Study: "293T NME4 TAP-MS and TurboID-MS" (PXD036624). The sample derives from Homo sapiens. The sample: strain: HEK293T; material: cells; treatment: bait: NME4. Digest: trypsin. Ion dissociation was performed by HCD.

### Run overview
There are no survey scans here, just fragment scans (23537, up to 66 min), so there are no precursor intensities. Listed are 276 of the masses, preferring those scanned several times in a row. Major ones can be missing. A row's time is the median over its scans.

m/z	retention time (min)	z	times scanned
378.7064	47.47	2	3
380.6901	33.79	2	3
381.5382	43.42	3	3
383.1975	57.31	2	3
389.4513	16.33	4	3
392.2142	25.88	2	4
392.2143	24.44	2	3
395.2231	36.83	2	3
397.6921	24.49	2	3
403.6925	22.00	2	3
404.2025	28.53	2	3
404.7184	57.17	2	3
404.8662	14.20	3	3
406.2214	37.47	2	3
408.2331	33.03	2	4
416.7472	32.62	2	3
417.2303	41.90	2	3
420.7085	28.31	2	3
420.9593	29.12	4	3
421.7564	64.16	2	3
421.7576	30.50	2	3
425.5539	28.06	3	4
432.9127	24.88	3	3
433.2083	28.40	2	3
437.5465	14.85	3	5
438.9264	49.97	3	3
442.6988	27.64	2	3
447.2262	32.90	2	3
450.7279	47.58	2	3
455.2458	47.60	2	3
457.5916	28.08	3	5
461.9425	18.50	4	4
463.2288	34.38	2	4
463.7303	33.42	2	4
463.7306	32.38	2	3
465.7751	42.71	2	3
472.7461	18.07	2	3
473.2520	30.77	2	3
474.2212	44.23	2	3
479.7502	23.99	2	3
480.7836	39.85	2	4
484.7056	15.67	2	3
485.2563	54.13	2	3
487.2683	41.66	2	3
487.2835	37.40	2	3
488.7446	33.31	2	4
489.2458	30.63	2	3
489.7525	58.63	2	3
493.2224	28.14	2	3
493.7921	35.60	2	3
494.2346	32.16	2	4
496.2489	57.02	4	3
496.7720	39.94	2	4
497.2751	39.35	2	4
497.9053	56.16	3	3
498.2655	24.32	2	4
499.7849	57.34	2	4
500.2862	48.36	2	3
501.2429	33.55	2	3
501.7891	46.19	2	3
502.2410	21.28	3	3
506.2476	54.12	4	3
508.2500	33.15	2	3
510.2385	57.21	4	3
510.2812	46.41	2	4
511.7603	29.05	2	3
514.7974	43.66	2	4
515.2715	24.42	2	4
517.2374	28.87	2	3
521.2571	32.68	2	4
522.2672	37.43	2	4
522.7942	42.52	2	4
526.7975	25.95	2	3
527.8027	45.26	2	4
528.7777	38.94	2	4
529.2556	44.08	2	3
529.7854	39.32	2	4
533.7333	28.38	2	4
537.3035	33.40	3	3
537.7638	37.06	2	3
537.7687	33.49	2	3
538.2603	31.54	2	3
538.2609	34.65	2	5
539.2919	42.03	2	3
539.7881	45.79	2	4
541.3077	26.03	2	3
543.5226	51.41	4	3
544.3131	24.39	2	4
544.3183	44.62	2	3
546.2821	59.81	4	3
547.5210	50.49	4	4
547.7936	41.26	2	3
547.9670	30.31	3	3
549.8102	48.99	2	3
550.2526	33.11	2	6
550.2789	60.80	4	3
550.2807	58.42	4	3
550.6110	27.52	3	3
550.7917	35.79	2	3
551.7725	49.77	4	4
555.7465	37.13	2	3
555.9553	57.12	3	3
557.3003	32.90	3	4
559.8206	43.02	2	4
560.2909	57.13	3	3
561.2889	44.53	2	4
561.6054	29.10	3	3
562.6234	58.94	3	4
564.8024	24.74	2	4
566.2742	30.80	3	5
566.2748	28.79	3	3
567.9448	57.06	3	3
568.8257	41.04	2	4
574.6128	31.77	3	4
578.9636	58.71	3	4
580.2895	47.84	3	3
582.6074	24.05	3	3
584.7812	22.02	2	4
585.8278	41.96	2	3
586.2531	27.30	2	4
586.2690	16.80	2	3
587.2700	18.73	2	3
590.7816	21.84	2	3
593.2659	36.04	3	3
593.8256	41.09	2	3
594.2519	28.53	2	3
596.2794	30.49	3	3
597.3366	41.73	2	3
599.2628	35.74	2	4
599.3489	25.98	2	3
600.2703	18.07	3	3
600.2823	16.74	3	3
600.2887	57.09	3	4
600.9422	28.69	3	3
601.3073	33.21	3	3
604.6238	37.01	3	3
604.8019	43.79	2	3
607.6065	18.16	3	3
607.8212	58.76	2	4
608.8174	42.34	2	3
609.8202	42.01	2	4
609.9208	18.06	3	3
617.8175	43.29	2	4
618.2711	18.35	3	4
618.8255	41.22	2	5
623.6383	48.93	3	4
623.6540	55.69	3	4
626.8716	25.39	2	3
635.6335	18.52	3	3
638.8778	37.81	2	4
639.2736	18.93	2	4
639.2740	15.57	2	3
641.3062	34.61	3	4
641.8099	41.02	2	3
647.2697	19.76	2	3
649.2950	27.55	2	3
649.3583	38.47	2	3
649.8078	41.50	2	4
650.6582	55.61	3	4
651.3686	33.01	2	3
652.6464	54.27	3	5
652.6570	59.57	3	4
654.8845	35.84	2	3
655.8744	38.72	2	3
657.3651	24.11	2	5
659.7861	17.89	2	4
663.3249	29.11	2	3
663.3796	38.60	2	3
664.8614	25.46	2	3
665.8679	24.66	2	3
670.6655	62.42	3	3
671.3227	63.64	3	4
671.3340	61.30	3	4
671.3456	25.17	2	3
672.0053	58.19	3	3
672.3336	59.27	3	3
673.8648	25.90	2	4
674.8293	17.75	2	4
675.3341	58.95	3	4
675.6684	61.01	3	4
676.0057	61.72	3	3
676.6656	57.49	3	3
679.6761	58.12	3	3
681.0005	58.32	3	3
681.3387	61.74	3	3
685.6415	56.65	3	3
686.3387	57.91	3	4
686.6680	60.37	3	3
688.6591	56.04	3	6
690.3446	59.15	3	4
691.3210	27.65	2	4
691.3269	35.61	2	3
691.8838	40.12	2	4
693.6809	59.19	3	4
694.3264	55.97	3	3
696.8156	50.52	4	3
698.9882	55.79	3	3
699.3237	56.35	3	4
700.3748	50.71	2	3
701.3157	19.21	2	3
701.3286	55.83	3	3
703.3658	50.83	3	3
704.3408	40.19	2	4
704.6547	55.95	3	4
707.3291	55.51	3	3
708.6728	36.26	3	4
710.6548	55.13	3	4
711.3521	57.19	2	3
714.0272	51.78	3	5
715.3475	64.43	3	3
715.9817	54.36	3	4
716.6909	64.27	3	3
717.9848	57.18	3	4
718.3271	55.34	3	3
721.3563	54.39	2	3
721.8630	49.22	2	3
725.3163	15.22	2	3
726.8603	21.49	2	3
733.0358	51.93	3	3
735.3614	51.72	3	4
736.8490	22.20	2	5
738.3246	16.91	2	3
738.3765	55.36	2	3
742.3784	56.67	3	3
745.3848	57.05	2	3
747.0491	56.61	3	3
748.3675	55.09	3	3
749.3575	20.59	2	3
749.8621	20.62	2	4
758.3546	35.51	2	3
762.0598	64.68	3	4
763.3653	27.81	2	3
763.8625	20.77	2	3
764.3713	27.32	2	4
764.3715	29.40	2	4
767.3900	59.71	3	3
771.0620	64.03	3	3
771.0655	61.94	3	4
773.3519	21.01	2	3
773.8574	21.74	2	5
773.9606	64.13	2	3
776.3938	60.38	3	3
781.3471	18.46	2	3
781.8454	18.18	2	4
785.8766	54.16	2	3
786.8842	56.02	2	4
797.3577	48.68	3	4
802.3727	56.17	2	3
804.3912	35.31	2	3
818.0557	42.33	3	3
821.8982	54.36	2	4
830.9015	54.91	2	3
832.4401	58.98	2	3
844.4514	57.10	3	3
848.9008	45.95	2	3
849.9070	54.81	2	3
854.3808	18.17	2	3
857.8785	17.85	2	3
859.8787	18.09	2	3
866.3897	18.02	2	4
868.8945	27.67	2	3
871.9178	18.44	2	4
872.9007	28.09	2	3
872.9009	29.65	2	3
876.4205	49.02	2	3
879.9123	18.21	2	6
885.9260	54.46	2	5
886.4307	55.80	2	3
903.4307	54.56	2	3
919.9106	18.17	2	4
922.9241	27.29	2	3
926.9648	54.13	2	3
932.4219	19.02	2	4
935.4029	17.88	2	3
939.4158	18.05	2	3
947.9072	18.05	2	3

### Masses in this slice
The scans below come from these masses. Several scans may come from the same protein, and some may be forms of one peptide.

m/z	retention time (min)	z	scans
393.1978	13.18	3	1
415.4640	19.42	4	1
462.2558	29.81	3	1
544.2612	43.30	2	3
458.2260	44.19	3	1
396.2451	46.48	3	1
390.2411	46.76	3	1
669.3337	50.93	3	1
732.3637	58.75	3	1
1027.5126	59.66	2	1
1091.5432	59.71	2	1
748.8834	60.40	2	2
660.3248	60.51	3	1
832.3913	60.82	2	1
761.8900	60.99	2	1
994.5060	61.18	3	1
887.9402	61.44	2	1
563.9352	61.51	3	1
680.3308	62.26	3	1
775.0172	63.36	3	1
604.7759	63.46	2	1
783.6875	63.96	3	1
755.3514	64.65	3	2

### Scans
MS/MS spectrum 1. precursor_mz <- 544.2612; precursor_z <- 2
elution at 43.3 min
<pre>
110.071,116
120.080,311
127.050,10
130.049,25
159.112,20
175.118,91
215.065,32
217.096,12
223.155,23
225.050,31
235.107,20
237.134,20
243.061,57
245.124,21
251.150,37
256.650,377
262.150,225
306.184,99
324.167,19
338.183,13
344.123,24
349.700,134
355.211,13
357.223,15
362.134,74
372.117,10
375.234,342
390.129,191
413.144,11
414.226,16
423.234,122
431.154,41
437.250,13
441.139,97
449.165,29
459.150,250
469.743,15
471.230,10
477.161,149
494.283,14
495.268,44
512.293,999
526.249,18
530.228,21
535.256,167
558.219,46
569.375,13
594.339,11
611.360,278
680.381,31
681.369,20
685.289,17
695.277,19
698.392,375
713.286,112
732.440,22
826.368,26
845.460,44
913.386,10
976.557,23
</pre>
Labelled peaks: y1 +R (175.118) | y2 +S (262.150) | y3 +L (375.234) | y4 +H (512.293) | y4++ (256.650) | y5 +V (611.360) | y5++ (306.184) | b4 (477.161) | b6 +VH (713.286) | b7 +L (826.368) | y2-NH3 (245.124) | y3-H2O (357.223) | y4-H2O (494.283) | y4-NH3 (495.268) | y5-NH3 (594.339) | y8-NH3++ (471.230) | b4-H2O (459.150) | b5-H2O (558.219) | b6-H2O (695.277) | a4 (449.165) | precursor-H2O++ (535.256) | int HL-CO (223.155) | int VH (237.134) | int HL (251.150) | int HLS (338.183) | int VHLS (437.250) | immonium H (110.071)
Candidate: ESMEVHLSR, probability 0.75

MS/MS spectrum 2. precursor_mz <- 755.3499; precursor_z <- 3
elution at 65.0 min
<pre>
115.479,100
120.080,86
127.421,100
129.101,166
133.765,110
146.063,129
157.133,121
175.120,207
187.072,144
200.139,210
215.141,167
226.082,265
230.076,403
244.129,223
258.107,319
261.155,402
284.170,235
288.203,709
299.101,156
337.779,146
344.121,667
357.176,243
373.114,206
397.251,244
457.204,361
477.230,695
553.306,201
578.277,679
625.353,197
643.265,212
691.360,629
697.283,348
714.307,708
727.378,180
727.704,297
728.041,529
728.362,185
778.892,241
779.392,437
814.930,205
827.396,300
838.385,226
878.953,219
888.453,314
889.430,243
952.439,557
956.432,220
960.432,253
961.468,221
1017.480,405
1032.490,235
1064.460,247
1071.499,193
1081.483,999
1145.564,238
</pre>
Labelled peaks: y2 +NK (261.155) | y4 +SE (477.230) | y5 +T (578.277) | y6 +L (691.360) | y8 +NM[Oxidation] (952.439) | y9 +E (1081.483) | b2 +N[Deamidated]N (230.076) | b3 +N (344.121) | b4 +I (457.204) | b6 +DA (643.265) | b7 +A (714.307) | b8 +I (827.396) | b9 +E (956.432) | y1-H2O (129.101) | y2-NH3 (244.129) | y9-CH4SO (1017.480) | y9-NH3 (1064.460) | b7-NH3 (697.283) | int DA (187.072) | int LT (215.141) | int DAA (258.107) | int IEN (357.176)
Candidate: N[Deamidated]NNIDAAIENIENM[Oxidation]LTSENK, probability 0.70; else NN[Deamidated]NIDAAIENIENM[Oxidation]LTSENK, probability 0.25
Too few site-determining ions to place the modification firmly.

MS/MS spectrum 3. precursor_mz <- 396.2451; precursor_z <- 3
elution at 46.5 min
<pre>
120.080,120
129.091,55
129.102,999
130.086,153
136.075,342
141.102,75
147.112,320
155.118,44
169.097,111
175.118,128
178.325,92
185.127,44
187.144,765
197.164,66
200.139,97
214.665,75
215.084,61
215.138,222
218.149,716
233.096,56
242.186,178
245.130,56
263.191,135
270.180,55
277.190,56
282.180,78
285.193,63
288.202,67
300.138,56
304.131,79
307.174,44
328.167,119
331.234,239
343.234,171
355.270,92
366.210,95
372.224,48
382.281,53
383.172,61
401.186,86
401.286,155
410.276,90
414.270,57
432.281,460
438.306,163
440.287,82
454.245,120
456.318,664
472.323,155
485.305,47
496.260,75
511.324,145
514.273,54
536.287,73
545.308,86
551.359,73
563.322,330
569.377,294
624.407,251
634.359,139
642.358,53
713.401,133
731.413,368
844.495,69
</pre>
Labelled peaks: y1 +K (147.112) | y2 +A (218.149) | y3 +I (331.234) | y4 +T (432.281) | y5 +M (563.322) | y6 +A (634.359) | y7 +P (731.413) | y7++ (366.210) | y8 +I (844.495) | b2 +TL (215.138) | b3 +K (343.234) | b4 +I (456.318) | b5++ +P (277.190) | b6 +A (624.407) | y1-H2O (129.102) | y1-NH3 (130.086) | y2-H2O (200.139) | y4-H2O (414.270) | y5-H2O (545.308) | y7-H2O (713.401) | b4-H2O (438.306) | a2 (187.144) | int PA-CO (141.102) | int PA (169.097) | int IA (185.127) | int MT-H2O (215.084) | int MT (233.096) | int LK (242.186) | int IPA (282.180) | int PAM (300.138) | int AMT (304.131) | int LKI (355.270) | int PAMT (401.186) | int KIPA (410.276)
Candidate: TLKIPAMTIAK, probability 0.99

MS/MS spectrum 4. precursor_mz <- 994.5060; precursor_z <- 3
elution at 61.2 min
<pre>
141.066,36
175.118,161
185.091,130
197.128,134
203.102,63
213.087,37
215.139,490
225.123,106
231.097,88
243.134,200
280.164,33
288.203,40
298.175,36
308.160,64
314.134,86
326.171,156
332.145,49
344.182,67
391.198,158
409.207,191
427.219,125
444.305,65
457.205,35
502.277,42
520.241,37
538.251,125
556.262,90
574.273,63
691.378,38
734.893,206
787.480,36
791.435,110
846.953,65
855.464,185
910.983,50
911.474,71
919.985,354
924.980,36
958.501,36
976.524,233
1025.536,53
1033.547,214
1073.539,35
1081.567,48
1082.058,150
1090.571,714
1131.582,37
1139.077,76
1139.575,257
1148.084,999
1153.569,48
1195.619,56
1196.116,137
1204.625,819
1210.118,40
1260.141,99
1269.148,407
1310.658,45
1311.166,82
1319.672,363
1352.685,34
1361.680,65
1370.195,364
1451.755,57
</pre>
Labelled peaks: y1 +R (175.118) | y3 +LR (444.305) | y6 +ITE (787.480) | y8++ +SE (502.277) | y11++ +SYK (691.378) | y12++ +S (734.893) | y13++ +I (791.435) | y14++ +Q (855.464) | y15++ +E (919.985) | y16++ +I (976.524) | y17++ +N (1033.547) | y18++ +N (1090.571) | y19++ +D (1148.084) | y20++ +I (1204.625) | y21++ +E (1269.148) | y22++ +T (1319.672) | y23++ +T (1370.195) | b2 +EL (243.134) | b3 +T (344.182) | b5 +TE (574.273) | y12-NH3 (1451.755) | y14-NH3++ (846.953) | y15-H2O++ (910.983) | y15-NH3++ (911.474) | y18-H2O++ (1081.567) | y18-NH3++ (1082.058) | y19-H2O++ (1139.077) | y19-NH3++ (1139.575) | y20-H2O++ (1195.619) | y20-NH3++ (1196.116) | y21-H2O++ (1260.141) | y22-H2O++ (1310.658) | y22-NH3++ (1311.166) | y23-NH3++ (1361.680) | b2-H2O (225.123) | b3-H2O (326.171) | b4-H2O (427.219) | b5-H2O (556.262) | a2 (215.139) | int TT-H2O (185.091) | int TT (203.102) | int TE-H2O (213.087) | int TE (231.097) | int TTE-H2O (314.134) | int TTE (332.145) | int IDNN (457.205)
Candidate: ELTTEIDNNIEQISSYKSEITELRR, probability 0.99

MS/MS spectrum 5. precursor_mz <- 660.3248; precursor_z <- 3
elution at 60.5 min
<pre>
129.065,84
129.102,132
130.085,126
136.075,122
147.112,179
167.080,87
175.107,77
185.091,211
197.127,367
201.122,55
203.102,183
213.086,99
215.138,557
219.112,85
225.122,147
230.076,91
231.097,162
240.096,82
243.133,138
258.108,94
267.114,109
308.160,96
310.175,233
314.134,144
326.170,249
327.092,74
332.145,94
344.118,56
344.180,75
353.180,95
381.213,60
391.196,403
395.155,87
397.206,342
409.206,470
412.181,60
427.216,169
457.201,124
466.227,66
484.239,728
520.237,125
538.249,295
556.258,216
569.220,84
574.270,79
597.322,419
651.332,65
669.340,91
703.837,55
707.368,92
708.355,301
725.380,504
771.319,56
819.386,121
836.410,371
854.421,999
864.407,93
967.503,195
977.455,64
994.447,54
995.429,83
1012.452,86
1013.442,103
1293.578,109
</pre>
Labelled peaks: y1 +K (147.112) | y2 +Y (310.175) | y3 +S (397.206) | y4 +S (484.239) | y5 +I (597.322) | y6 +Q (725.380) | y7 +E (854.421) | y8 +I (967.503) | b2 +EL (243.133) | b3 +T (344.180) | b4 +T[Dehydrated] (427.216) | b5 +E (556.258) | b6 +I (669.340) | b9 +DNN (1012.452) | y1-H2O (129.102) | y1-NH3 (130.085) | y4-H2O (466.227) | y6-H2O (707.368) | y6-NH3 (708.355) | y7-H2O (836.410) | y11-NH3 (1293.578) | y12-NH3++ (703.837) | b2-H2O (225.122) | b3-H2O (326.170) | b4-H2O (409.206) | b5-H2O (538.249) | b6-H2O (651.332) | b9-H2O (994.447) | b9-NH3 (995.429) | a2 (215.138) | int TT[Dehydrated]-H2O (167.080) | int TT[Dehydrated] (185.091) | int IS (201.122) | int T[Dehydrated]E (213.086) | int DN (230.076) | int EQ-H2O (240.096) | int EQ (258.108) | int TT[Dehydrated]E (314.134) | int DNN (344.118) | int IDNN (457.201) | immonium Y (136.075)
Candidate: ELTT[Dehydrated]EIDNNIEQISSYK, probability 0.50; else ELT[Dehydrated]TEIDNNIEQISSYK, probability 0.25; else ELTTE[Dehydrated]IDNNIEQISSYK, probability 0.10
Too few site-determining ions to place the modification firmly.

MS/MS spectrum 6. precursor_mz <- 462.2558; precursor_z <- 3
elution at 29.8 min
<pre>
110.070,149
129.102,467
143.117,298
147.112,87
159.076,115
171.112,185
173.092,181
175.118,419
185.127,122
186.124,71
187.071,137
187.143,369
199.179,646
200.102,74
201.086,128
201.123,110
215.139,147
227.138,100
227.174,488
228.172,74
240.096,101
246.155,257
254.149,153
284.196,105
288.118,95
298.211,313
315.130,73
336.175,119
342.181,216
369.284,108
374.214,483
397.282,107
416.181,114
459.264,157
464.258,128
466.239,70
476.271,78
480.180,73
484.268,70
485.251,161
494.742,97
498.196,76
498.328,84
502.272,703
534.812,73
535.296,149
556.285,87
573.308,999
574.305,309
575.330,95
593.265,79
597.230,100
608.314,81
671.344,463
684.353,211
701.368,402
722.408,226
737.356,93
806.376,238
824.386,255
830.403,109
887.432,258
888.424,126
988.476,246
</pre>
Labelled peaks: y1 +R (175.118) | y2 +A (246.155) | y3 +Q (374.214) | y4 +Q (502.272) | y5 +A (573.308) | y6 +Q (701.368) | y7 +E (830.403) | y8 +G (887.432) | y9 +T (988.476) | y9++ (494.742) | b2 +LL (227.174) | b3 +A (298.211) | b4 +V (397.282) | b5 +T (498.328) | y5-NH3 (556.285) | a2 (199.179) | a4 (369.284) | int AV-CO (143.117) | int TG (159.076) | int AV (171.112) | int LA (185.127) | int GE (187.071) | int QA (200.102) | int VT (201.123) | int LAV (284.196) | int TGE (288.118) | int GEQ (315.130)
Candidate: LLAVTGEQAQQAR, probability 0.99

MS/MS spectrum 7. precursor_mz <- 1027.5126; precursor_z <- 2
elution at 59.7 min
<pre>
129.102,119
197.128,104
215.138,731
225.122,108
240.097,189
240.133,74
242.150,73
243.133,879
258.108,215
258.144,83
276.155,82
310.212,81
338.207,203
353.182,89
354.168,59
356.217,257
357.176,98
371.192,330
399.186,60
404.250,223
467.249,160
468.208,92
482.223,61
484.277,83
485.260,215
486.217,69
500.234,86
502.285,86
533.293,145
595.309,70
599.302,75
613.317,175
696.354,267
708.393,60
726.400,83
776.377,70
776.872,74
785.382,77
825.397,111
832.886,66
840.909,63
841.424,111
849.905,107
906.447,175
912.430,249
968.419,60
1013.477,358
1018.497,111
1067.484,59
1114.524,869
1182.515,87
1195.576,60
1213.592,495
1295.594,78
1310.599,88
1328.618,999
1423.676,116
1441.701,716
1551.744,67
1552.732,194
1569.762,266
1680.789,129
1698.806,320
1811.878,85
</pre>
Labelled peaks: y2 +EK (276.155) | y3 +K (404.250) | y4 +E (533.293) | y5 +Y (696.354) | y6 +E (825.397) | y7 +S (912.430) | y8 +T (1013.477) | y9 +T (1114.524) | y10 +V (1213.592) | y11 +D (1328.618) | y12 +L (1441.701) | y13 +Q (1569.762) | y13++ (785.382) | y14 +E (1698.806) | y14++ (849.905) | y15 +I (1811.878) | y15++ (906.447) | b2 +EI (243.133) | b3 +I (356.217) | b4 +E (485.260) | b5 +Q (613.317) | b6 +L (726.400) | b7 +D (841.424) | y1-H2O (129.102) | y2-H2O (258.144) | y10-H2O (1195.576) | y11-H2O (1310.599) | y13-H2O (1551.744) | y13-NH3 (1552.732) | y13-H2O++ (776.377) | y13-NH3++ (776.872) | y14-H2O (1680.789) | b2-H2O (225.122) | b3-H2O (338.207) | b4-H2O (467.249) | b5-H2O (595.309) | b6-H2O (708.393) | a2 (215.138) | precursor-H2O++ (1018.497) | int EQ-H2O (240.097) | int QL (242.150) | int EQ (258.108) | int IEQ-H2O (353.182) | int QLD (357.176) | int IEQ (371.192) | int IIEQ (484.277) | int EQLD (486.217)
Candidate: EIIEQLDVTTSEYEKEK, probability 0.99

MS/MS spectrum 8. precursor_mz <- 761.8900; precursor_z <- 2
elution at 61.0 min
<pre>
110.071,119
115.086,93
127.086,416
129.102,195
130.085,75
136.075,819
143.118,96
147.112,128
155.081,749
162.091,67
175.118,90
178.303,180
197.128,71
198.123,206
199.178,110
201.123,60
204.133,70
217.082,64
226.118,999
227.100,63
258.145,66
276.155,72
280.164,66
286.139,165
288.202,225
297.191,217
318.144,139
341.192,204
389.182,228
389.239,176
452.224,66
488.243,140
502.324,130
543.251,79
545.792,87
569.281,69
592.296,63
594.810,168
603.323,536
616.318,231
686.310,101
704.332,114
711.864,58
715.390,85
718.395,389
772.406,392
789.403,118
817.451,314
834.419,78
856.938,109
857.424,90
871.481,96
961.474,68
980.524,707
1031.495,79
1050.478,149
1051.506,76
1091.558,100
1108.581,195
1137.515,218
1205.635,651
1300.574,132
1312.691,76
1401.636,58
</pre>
Labelled peaks: y1 +K (147.112) | y2 +E (276.155) | y3 +L (389.239) | y4 +I (502.324) | y6 +SE (718.395) | y8 +YV (980.524) | y9 +Q (1108.581) | y10 +P (1205.635) | y10++ (603.323) | b2 +[Delta:H(2)C(2)]-AG (155.081) | b3 +Y (318.144) | b5 +PQ (543.251) | y1-H2O (129.102) | y1-NH3 (130.085) | y2-H2O (258.145) | y9-NH3 (1091.558) | y9-H2O++ (545.792) | y10-NH3++ (594.810) | a2 (127.086) | int PQ-CO (198.123) | int SE (217.082) | int PQ (226.118) | int YPQ (389.182) | immonium Y (136.075)
Candidate: [Delta:H(2)C(2)]-AGYPQYVSEILEK, probability 0.85

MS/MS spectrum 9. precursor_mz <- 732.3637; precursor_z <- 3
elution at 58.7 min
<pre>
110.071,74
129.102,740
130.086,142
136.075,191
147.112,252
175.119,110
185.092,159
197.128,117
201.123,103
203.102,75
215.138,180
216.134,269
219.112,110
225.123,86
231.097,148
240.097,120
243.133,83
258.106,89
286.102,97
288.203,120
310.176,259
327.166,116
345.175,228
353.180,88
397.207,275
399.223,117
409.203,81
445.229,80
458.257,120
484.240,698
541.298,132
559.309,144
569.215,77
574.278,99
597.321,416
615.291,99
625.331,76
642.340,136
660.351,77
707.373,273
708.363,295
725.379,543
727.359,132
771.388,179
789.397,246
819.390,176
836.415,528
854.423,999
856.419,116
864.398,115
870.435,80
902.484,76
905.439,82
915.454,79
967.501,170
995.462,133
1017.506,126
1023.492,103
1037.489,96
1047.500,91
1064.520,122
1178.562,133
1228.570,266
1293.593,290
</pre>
Labelled peaks: y1 +K (147.112) | y2 +Y (310.176) | y3 +S (397.207) | y4 +S (484.240) | y5 +I (597.321) | y6 +Q (725.379) | y7 +E (854.423) | y8 +I (967.501) | y9 +N[Ammonia-loss] (1064.520) | y10 +N (1178.562) | y11 +D (1293.593) | b2 +SK (216.134) | b3 +E (345.175) | b4 +L (458.257) | b5 +T (559.309) | b6 +T (660.351) | b7 +E (789.397) | b8 +I (902.484) | b9 +D (1017.506) | b11 +NN[Ammonia-loss] (1228.570) | b15++ (856.419) | y1-H2O (129.102) | y1-NH3 (130.086) | y6-H2O (707.373) | y7-H2O (836.415) | y9-NH3 (1047.500) | b3-H2O (327.166) | b5-H2O (541.298) | b6-H2O (642.340) | b7-H2O (771.388) | int TT-H2O (185.092) | int LT-H2O (197.128) | int IS (201.123) | int TT (203.102) | int LT (215.138) | int EL-H2O (225.123) | int TE (231.097) | int EQ-H2O (240.097) | int EL (243.133) | int EQ (258.106) | int ELTT (445.229) | immonium Y (136.075)
Candidate: SKELTTEIDNN[Ammonia-loss]IEQISSYK, probability 0.70; else SKELTTEIDN[Ammonia-loss]NIEQISSYK, probability 0.05
Too few site-determining ions to place the modification firmly.

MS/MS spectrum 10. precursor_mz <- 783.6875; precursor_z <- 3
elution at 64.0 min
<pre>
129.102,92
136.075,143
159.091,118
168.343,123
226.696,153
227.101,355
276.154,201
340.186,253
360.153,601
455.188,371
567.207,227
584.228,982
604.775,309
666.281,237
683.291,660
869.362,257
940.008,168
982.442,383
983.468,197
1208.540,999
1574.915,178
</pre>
Labelled peaks: y2 +EK (276.154) | y6 (869.362) | y7 +L (982.442) | y9 +PE (1208.540) | y9++ (604.775) | b4 (455.188) | b5 +E (584.228) | b6 +V (683.291) | y1-H2O (129.102) | b5-NH3 (567.207) | int PE (227.101) | int PEL (340.186) | int PFD (360.153) | immonium Y (136.075) | immonium W (159.091)
Candidate: [Delta:H(2)C(2)]-EGNQEVPFDVPELWYEDEK, probability 0.40

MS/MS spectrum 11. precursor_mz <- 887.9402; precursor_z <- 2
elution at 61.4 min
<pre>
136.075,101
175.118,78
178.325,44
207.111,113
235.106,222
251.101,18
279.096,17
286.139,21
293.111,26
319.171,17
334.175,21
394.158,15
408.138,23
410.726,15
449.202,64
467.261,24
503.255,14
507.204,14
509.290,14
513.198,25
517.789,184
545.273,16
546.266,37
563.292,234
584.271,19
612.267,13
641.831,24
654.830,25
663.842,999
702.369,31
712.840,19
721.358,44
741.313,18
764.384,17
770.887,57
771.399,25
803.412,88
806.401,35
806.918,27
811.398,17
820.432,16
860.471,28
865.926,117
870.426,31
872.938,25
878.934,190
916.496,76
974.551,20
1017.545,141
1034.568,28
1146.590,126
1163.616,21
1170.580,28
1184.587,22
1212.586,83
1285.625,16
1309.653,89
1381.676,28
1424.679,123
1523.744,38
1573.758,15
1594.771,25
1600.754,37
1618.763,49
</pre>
Labelled peaks: y1 +R (175.118) | y3 +SG (319.171) | y5 +PF (563.292) | y7 +TR (820.432) | y7++ (410.726) | y8++ +L (467.261) | y9 +T (1034.568) | y9++ (517.789) | y10 +E (1163.616) | y11++ +Y (663.842) | y12++ +D (721.358) | y13++ +V (770.887) | y14++ +A (806.401) | b2 +YA (235.106) | b3 +V (334.175) | b4 +D (449.202) | b5 +Y (612.267) | b6 +E (741.313) | b10 (1212.586) | b11 +P (1309.653) | b14 +FSG (1600.754) | y5-H2O (545.273) | y5-NH3 (546.266) | y6-NH3 (702.369) | y7-NH3 (803.412) | y8-NH3 (916.496) | y9-NH3 (1017.545) | y10-NH3 (1146.590) | y11-H2O++ (654.830) | y12-NH3 (1424.679) | y12-NH3++ (712.840) | y13-NH3 (1523.744) | y14-NH3 (1594.771) | a2 (207.111) | a5 (584.271) | a10 (1184.587) | precursor-H2O++ (878.934) | int DY-CO (251.101) | int DY (279.096) | int AVD (286.139) | int YE (293.111) | int YET (394.158) | int DYE (408.138) | int VDYE (507.204) | immonium Y (136.075)
Candidate: YAVDYETLTRPFSGR, probability 0.99

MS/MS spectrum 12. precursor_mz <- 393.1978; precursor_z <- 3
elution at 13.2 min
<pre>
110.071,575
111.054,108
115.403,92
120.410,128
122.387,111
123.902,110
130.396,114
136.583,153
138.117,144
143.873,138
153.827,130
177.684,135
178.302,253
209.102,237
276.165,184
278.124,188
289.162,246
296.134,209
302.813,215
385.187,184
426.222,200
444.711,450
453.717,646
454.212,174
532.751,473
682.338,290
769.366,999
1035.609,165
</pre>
Labelled peaks: y2 +NR (289.162) | y3 +H (426.222) | y5 +QQ (682.338) | y6 +S (769.366) | y6++ (385.187) | y7++ +H (453.717) | y7+++ (302.813) | y9++ +SA (532.751) | y7-H2O++ (444.711) | int AH (209.102) | int SAH-H2O (278.124) | int SAH (296.134) | immonium H (110.071)
Candidate: ISAHSQQHNR, probability 0.99

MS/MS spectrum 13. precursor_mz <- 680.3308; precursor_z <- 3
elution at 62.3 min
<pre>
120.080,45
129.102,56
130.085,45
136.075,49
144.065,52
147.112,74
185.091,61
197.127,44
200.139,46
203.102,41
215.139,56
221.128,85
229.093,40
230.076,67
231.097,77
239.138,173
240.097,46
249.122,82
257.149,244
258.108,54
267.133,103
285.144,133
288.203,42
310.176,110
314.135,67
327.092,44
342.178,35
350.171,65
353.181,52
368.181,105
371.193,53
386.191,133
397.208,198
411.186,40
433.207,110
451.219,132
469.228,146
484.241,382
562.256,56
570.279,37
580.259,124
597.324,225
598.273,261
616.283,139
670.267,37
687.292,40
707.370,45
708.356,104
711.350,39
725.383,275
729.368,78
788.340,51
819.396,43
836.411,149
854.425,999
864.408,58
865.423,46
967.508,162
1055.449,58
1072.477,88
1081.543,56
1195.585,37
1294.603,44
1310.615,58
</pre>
Labelled peaks: y1 +K (147.112) | y2 +Y (310.176) | y3 +S (397.208) | y4 +S (484.241) | y5 +I (597.324) | y6 +Q (725.383) | y7 +E (854.425) | y8 +I (967.508) | y9 +N (1081.543) | y10 +N (1195.585) | y11 +D (1310.615) | b2 +[Acetyl]-EL (285.144) | b3 +T (386.191) | b5 +TE (616.283) | b6 +I (729.368) | b9 +DNN (1072.477) | y1-H2O (129.102) | y1-NH3 (130.085) | y6-H2O (707.370) | y6-NH3 (708.356) | y7-H2O (836.411) | b2-H2O (267.133) | b3-H2O (368.181) | b4-H2O (469.228) | b5-H2O (598.273) | b6-H2O (711.350) | b9-NH3 (1055.449) | a1 (144.065) | a2 (257.149) | int TT-H2O (185.091) | int LT-H2O (197.127) | int TT (203.102) | int LT (215.139) | int NN (229.093) | int DN (230.076) | int TE (231.097) | int EQ-H2O (240.097) | int EQ (258.108) | int NNI (342.178) | int IEQ-H2O (353.181) | int IEQ (371.193) | int ISSY (451.219) | immonium Y (136.075)
Candidate: [Acetyl]-ELTTEIDNNIEQISSYK, probability 0.80

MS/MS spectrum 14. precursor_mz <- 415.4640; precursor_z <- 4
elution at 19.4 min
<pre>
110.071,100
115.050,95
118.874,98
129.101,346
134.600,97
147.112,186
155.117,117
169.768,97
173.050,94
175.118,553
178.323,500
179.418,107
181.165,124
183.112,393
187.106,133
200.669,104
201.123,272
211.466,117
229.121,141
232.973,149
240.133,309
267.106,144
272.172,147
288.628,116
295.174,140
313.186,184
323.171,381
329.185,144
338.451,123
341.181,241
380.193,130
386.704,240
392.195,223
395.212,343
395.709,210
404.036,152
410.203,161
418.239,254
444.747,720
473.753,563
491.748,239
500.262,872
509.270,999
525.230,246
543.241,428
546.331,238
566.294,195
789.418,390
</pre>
Labelled peaks: y1 +R (175.118) | y3 +KD (418.239) | y4 +K (546.331) | y6 +NE (789.418) | y6++ (395.212) | y7++ +V (444.747) | y8++ +E (509.270) | b2 +[Delta:H(2)C(2)]-VG (183.112) | b3 +G (240.133) | b4 +T (341.181) | b6 +SD (543.241) | y5-H2O++ (329.185) | y6-NH3++ (386.704) | y8-H2O++ (500.262) | b4-H2O (323.171) | b5-H2O (410.203) | b6-H2O (525.230) | a2 (155.117) | a4 (313.186) | int GG (115.050)
Candidate: [Delta:H(2)C(2)]-VGGTSDVEVNEKKDR, probability 0.85

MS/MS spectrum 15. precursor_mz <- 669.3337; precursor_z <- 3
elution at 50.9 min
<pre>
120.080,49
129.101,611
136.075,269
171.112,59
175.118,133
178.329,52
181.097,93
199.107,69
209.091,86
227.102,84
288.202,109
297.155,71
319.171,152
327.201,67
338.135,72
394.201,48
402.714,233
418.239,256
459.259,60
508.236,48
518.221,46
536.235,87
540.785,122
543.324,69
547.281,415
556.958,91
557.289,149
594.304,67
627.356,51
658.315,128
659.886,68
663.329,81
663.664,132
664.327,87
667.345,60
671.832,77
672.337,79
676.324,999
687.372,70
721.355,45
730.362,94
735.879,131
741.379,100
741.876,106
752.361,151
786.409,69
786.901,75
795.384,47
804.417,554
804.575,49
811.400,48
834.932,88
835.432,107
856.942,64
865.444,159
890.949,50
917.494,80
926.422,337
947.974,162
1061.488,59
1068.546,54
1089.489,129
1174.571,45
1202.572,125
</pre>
Labelled peaks: y1 +R (175.118) | y3 +GS (319.171) | y4 +V (418.239) | y5 +E (547.281) | y6 +E (676.324) | y7 +K (804.417) | y7++ (402.714) | y8 +L (917.494) | y8++ (459.259) | y9++ +Y (540.785) | y11++ +FD (671.832) | y12++ +K (735.879) | y13++ +T (786.409) | y14++ +P (834.932) | y14+++ (556.958) | y16++ +PE (947.974) | b2 +[Gln->pyro-Glu]-QP (209.091) | b3 +E (338.135) | b5 +PT (536.235) | b6 +K (664.327) | b7 +F (811.400) | b8 +D (926.422) | b9 +Y (1089.489) | b10 +L (1202.572) | b12++ +KE (730.362) | y6-H2O (658.315) | y7-NH3++ (394.201) | y15-NH3++ (890.949) | b5-H2O (518.221) | b12-H2O++ (721.355) | a2 (181.097) | a5 (508.236) | a9 (1061.488) | a10 (1174.571) | precursor-H2O+++ (663.329) | precursor-NH3+++ (663.664) | int PT-CO (171.112) | int PT (199.107) | int PE (227.102) | int PTK (327.201) | int PTKFDY (752.361) | immonium F (120.080) | immonium Y (136.075) | y14+++ isotope (557.289) | y11++ isotope (672.337) | y14++ isotope (835.432)
Candidate: [Gln->pyro-Glu]-QPEPTKFDYLKEEVGSR, probability 0.99

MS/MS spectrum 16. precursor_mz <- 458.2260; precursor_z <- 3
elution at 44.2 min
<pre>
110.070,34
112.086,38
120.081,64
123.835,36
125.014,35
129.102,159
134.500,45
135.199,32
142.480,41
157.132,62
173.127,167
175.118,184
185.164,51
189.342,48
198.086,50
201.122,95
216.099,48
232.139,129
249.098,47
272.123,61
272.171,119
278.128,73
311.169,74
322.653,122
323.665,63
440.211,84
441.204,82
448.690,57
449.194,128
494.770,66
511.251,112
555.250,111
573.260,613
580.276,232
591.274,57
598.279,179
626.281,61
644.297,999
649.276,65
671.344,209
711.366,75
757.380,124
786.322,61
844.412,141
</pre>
Labelled peaks: y1 +R (175.118) | y2 +G (232.139) | y5 +ET[Dehydrated]E (573.260) | y6 +A (644.297) | y6++ (322.653) | y7 +L (757.380) | y8 +S (844.412) | b2 +QS (216.099) | y5-H2O (555.250) | y5-H2O++ (278.128) | y6-H2O (626.281) | b2-H2O (198.086) | b3-H2O (311.169) | b4-H2O (440.211) | b5-H2O (511.251) | b6-H2O (598.279) | b7-H2O (711.366) | int SL-CO (173.127) | int SL (201.122) | immonium R-NH3 (112.086)
Candidate: QSLEASLAET[Dehydrated]EGR, probability 0.45; else QSLEASLAE[Dehydrated]TEGR, probability 0.20; else QSLEASLAETE[Dehydrated]GR, probability 0.20
Too few site-determining ions to place the modification firmly.

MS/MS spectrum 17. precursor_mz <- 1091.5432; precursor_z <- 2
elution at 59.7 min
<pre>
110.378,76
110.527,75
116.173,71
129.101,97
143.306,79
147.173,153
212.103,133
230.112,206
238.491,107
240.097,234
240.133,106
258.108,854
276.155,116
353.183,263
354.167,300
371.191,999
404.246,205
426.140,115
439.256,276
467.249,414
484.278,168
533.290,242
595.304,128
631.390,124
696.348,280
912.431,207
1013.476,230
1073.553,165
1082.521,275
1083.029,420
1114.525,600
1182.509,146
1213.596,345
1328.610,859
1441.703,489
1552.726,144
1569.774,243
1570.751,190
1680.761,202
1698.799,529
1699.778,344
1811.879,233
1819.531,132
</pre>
Relative to scan 7, this peptide measures about 128.06 Da heavier. Recurring here: that scan's y8, y9, y10, y11, y12, y13, y14 and y15. Moved by the same mass: that scan's b2 to 371.191 (b3 here), b3 to 484.278 (b4 here).
Labelled peaks: y2 +EK (276.155) | y3 +K (404.246) | y4 +E (533.290) | y5 +Y (696.348) | y7 +SE (912.431) | y8 +T (1013.476) | y9 +T (1114.525) | y10 +V (1213.596) | y11 +D (1328.610) | y12 +L (1441.703) | y13 +Q (1569.774) | y14 +E (1698.799) | y15 +I (1811.879) | b2 +QE (258.108) | b3 +I (371.191) | b4 +I (484.278) | y1-H2O (129.101) | y13-NH3 (1552.726) | b2-H2O (240.097) | b3-H2O (353.183) | b3-NH3 (354.167) | b4-NH3 (467.249) | b5-H2O (595.304) | a2 (230.112) | precursor-H2O++ (1082.521) | precursor-NH3++ (1083.029)
Candidate: QEIIEQLDVTTSEYEKEK, probability 0.99

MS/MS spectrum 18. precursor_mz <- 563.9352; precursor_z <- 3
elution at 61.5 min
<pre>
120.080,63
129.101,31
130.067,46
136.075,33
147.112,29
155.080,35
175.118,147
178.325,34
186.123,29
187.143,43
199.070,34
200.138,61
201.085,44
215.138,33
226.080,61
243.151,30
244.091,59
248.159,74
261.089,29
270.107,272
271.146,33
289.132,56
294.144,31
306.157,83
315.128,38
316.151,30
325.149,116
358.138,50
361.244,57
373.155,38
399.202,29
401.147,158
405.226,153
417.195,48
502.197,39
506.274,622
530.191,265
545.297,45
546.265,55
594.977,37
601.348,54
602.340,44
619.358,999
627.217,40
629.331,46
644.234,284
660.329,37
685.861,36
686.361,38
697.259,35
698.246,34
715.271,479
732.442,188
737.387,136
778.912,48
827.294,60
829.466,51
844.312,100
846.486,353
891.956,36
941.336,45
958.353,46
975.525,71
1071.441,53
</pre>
Labelled peaks: y1 +R (175.118) | y2 +M (306.157) | y3 +V (405.226) | y4 +T (506.274) | y5 +L (619.358) | y6 +I (732.442) | y7 +N (846.486) | y8 +E (975.525) | b2 +[Delta:H(2)C(2)]-AG (155.080) | b3 +D (270.107) | b4 +M (401.147) | b5 +E (530.191) | b6 +N (644.234) | b7 +A (715.271) | b8 +E (844.312) | b9 +N (958.353) | b10 +I (1071.441) | y2-NH3 (289.132) | y5-H2O (601.348) | y7-NH3 (829.466) | b7-H2O (697.259) | b7-NH3 (698.246) | b8-NH3 (827.294) | b9-NH3 (941.336) | a4 (373.155) | a5 (502.197) | int LT-CO (187.143) | int AE (201.085) | int LT (215.138) | int EN-H2O (226.080) | int EN (244.091) | int ME (261.089) | int ENA (315.128)
Candidate: [Delta:H(2)C(2)]-AGDMENAENILTVMR, probability 0.90

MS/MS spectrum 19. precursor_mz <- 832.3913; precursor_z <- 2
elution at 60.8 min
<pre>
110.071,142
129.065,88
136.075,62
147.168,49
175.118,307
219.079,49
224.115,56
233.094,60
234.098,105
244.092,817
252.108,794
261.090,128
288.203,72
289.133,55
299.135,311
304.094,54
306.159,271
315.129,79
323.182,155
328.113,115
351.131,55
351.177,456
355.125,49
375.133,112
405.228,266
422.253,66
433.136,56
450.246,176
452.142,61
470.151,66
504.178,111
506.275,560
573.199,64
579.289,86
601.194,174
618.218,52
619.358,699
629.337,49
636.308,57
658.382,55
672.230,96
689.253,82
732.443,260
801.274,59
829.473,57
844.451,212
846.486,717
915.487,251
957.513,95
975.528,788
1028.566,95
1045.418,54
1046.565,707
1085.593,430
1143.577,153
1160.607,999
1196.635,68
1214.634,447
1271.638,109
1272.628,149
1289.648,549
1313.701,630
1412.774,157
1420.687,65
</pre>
Against scan 18, the neutral mass is about 26.02 Da lighter. Recurring here: scan 18's y1, y2, y3, y4, y5, y6, y7 and y8. Shifted by that mass: scan 18's b2 to 129.065, b3 to 244.092, b4 to 375.133, b5 to 504.178, b6 to 618.218.
Labelled peaks: y1 +R (175.118) | y2 +M (306.159) | y3 +V (405.228) | y4 +T (506.275) | y5 +L (619.358) | y6 +I (732.443) | y7 +N (846.486) | y8 +E (975.528) | y9 +A (1046.565) | y10 +N (1160.607) | y11 +E (1289.648) | y12 +M (1420.687) | b2 +AG (129.065) | b3 +D (244.092) | b4 +M (375.133) | b5 +E (504.178) | b6 +N (618.218) | b7 +A (689.253) | b10 +ENI (1045.418) | y2-NH3 (289.133) | y8-H2O (957.513) | y10-NH3 (1143.577) | y11-H2O (1271.638) | y11-NH3 (1272.628) | b6-NH3 (601.194) | b7-NH3 (672.230) | b8-NH3 (801.274) | int ME-CO (233.094) | int ME (261.090) | int GDM (304.094) | int ENA (315.129) | int GDME (433.136)
Candidate: AGDMENAENILTVMR, probability 0.99

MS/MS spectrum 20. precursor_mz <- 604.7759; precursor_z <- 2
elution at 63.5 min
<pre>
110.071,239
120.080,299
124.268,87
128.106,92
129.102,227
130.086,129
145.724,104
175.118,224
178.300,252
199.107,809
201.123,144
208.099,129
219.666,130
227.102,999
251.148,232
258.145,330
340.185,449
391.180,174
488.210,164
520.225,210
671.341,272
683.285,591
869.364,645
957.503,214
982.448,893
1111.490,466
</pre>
Labelled peaks: y3 +DEK (391.180) | y4 +E (520.225) | y5 +Y (683.285) | y6 +W (869.364) | y7 +L (982.448) | y8 +E (1111.490) | b2 +PE (227.102) | b3 +L (340.185) | y1-H2O (129.102) | y1-NH3 (130.086) | y2-H2O (258.145) | a2 (199.107)
Candidate: PELWYEDEK, probability 0.99

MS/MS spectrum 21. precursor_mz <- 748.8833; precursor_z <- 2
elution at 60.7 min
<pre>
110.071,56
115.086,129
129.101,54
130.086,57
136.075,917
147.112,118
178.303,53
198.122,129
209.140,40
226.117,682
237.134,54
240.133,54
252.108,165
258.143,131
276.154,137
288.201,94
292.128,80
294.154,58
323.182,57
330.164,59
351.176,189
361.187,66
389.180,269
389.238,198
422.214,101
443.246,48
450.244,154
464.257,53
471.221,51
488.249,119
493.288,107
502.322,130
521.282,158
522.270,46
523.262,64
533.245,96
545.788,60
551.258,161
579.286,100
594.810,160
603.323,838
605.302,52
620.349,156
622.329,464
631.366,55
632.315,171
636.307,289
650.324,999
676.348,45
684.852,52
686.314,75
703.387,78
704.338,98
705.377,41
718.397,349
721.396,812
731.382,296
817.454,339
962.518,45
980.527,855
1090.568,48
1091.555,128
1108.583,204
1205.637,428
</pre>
Against scan 8, the neutral mass is about 26.01 Da lighter. Shared peaks include scan 8's y2, y3, y4, y6, y8, y9, y10 and y10++. Moved by the same mass: that scan's b3 to 292.128.
Labelled peaks: y1 +K (147.112) | y2 +E (276.154) | y3 +L (389.238) | y4 +I (502.322) | y5 +E (631.366) | y6 +S (718.397) | y8 +YV (980.527) | y9 +Q (1108.583) | y10 +P (1205.637) | y10++ (603.323) | y11++ +Y (684.852) | b3 +AGY (292.128) | b4 +P (389.180) | y1-H2O (129.101) | y1-NH3 (130.086) | y2-H2O (258.143) | y8-H2O (962.518) | y9-H2O (1090.568) | y9-NH3 (1091.555) | y9-H2O++ (545.788) | y10-NH3++ (594.810) | a4 (361.187) | int PQ-CO (198.122) | int PQ (226.117) | int SEI (330.164) | int SEIL (443.246) | int PQYV (488.249) | immonium Y (136.075)
Candidate: AGYPQYVSEILEK, probability 0.99

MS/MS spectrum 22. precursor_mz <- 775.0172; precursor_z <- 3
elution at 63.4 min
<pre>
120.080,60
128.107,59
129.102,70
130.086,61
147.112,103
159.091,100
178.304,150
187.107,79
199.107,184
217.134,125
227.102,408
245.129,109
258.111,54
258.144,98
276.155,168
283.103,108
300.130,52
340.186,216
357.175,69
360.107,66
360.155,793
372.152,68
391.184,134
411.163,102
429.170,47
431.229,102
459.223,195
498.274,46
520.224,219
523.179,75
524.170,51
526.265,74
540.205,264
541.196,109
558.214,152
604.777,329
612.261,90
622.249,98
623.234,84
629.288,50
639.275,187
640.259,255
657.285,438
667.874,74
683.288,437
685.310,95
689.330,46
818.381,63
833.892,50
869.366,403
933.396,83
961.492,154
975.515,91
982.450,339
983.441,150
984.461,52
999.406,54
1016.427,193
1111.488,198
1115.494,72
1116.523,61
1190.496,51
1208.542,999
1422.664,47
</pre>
Compared with scan 20, this peptide measures about 1114.49 Da heavier. Shared peaks include scan 20's y3, y4, y5, y6, y7 and y8.
Labelled peaks: y1 +K (147.112) | y2 +E (276.155) | y3 +D (391.184) | y4 +E (520.224) | y5 +Y (683.288) | y6 +W (869.366) | y7 +L (982.450) | y8 +E (1111.488) | y9 +P (1208.542) | y9++ (604.777) | y11 +DV (1422.664) | y13++ +PF (833.892) | b4 (429.170) | b5 +E (558.214) | b6 +V (657.285) | b9 +PFD (1016.427) | b10 +V (1115.494) | y1-H2O (129.102) | y1-NH3 (130.086) | y2-H2O (258.144) | b3-H2O (283.103) | b4-H2O (411.163) | b5-H2O (540.205) | b5-NH3 (541.196) | b6-H2O (639.275) | b6-NH3 (640.259) | b9-NH3 (999.406) | a6 (629.288) | int PE-CO (199.107) | int PF-CO (217.134) | int PE (227.102) | int PF (245.129) | int GNQ (300.130) | int PEL (340.186) | int QEV (357.175) | int PFD (360.155) | int NQE (372.152) | int VPFD (459.223) | int PELW (526.265) | int PELWY (689.330) | immonium F (120.080) | immonium W (159.091)
Candidate: EGNQEVPFDVPELWYEDEK, probability 0.99

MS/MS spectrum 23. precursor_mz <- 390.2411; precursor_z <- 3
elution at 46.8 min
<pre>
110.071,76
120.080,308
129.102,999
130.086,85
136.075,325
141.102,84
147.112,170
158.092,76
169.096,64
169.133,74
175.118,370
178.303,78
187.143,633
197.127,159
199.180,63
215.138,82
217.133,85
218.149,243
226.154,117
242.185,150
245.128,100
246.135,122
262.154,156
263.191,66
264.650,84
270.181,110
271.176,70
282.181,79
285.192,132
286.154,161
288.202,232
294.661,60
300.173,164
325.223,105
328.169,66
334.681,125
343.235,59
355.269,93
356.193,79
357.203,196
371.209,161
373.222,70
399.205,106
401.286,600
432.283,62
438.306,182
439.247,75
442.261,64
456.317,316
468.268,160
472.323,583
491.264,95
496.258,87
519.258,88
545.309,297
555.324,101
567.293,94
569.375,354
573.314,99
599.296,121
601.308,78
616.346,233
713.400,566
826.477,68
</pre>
Compared with scan 3, the neutral mass is about 18.01 Da lighter. The peaks in common include scan 3's b2, b3, b4, y1 and y2. Shifted by that mass, divided by the ion's charge: that scan's y5 to 545.309, y6 to 616.346, y7 to 713.400, y7++ to 357.203, y8 to 826.477.
Labelled peaks: y1 +K (147.112) | y2 +A (218.149) | y5 +MT[Dehydrated]I (545.309) | y6 +A (616.346) | y7 +P (713.400) | y7++ (357.203) | y8 +I (826.477) | b2 +TL (215.138) | b3 +K (343.235) | b4 +I (456.317) | y1-H2O (129.102) | y1-NH3 (130.086) | b2-H2O (197.127) | b3-H2O (325.223) | b4-H2O (438.306) | a2 (187.143) | int IPA (282.181) | int MT[Dehydrated]I (328.169) | int LKI (355.269) | int AMT[Dehydrated]I (399.205) | int PAMT[Dehydrated]I (496.258) | int PAMT[Dehydrated]IA (567.293)
Candidate: TLKIPAMT[Dehydrated]IAK, probability 0.65

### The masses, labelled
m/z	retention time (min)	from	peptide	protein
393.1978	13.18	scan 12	ISAHSQQHNR	MRPS6
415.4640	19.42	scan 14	[Delta:H(2)C(2)]-VGGTSDVEVNEKKDR	HSPD1
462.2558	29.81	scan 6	LLAVTGEQAQQAR	AARS2
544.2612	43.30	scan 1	ESMEVHLSR (uncertain)	-
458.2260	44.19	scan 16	QSLEASLAET[Dehydrated]EGR (site uncertain)	KRT10 (or a close relative), a contaminant
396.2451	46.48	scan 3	TLKIPAMTIAK	HSPD1
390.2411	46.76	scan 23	TLKIPAMT[Dehydrated]IAK (uncertain)	HSPD1, if the peptide is right
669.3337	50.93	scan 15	[Gln->pyro-Glu]-QPEPTKFDYLKEEVGSR	NDUFAF5
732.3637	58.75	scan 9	SKELTTEIDNN[Ammonia-loss]IEQISSYK (uncertain)	KRT10 (or a close relative), a contaminant, if the peptide is right
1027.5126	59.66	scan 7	EIIEQLDVTTSEYEKEK	HSPD1
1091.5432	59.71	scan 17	QEIIEQLDVTTSEYEKEK	HSPD1
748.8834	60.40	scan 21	AGYPQYVSEILEK	LRPPRC
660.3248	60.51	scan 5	ELTT[Dehydrated]EIDNNIEQISSYK (site uncertain)	KRT10 (or a close relative), a contaminant
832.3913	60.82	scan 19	AGDMENAENILTVMR	LRPPRC
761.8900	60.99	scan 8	[Delta:H(2)C(2)]-AGYPQYVSEILEK	LRPPRC
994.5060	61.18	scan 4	ELTTEIDNNIEQISSYKSEITELRR	KRT10 (or a close relative), a contaminant
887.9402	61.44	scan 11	YAVDYETLTRPFSGR	MRPS34
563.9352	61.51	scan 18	[Delta:H(2)C(2)]-AGDMENAENILTVMR	LRPPRC
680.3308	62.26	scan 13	[Acetyl]-ELTTEIDNNIEQISSYK (uncertain)	KRT10 (or a close relative), a contaminant, if the peptide is right
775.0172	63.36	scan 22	EGNQEVPFDVPELWYEDEK	LRPPRC
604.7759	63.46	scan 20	PELWYEDEK	LRPPRC
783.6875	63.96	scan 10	[Delta:H(2)C(2)]-EGNQEVPFDVPELWYEDEK (only a guess)	LRPPRC, if the peptide is right
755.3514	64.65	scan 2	N[Deamidated]NNIDAAIENIENM[Oxidation]LTSENK (site uncertain)	LRPPRC

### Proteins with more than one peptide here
- Scans 2, 8, 18, 19, 20, 21 and 22: 5 peptides of Leucine-rich PPR motif-containing protein, mitochondrial (LRPPRC, P42704). These scans cover residues 245-259, 315-327, 1002-1020 and 1190-1209 of its 1394 residues. Scan 10 may belong here too.
- Scans 3, 7, 14 and 17: 4 peptides of 60 kDa heat shock protein, mitochondrial (HSPD1, P10809). These scans cover residues 372-389, 406-420 and 471-481 of its 573 residues. Scan 23 may belong here too.
- Scans 4, 5 and 16: 3 peptides of Keratin, type I cytoskeletal 10 (KRT10, P13645), a common contaminant. These scans cover residues 346-370 and 387-399 of its 584 residues. Scans 9 and 13 may belong here too.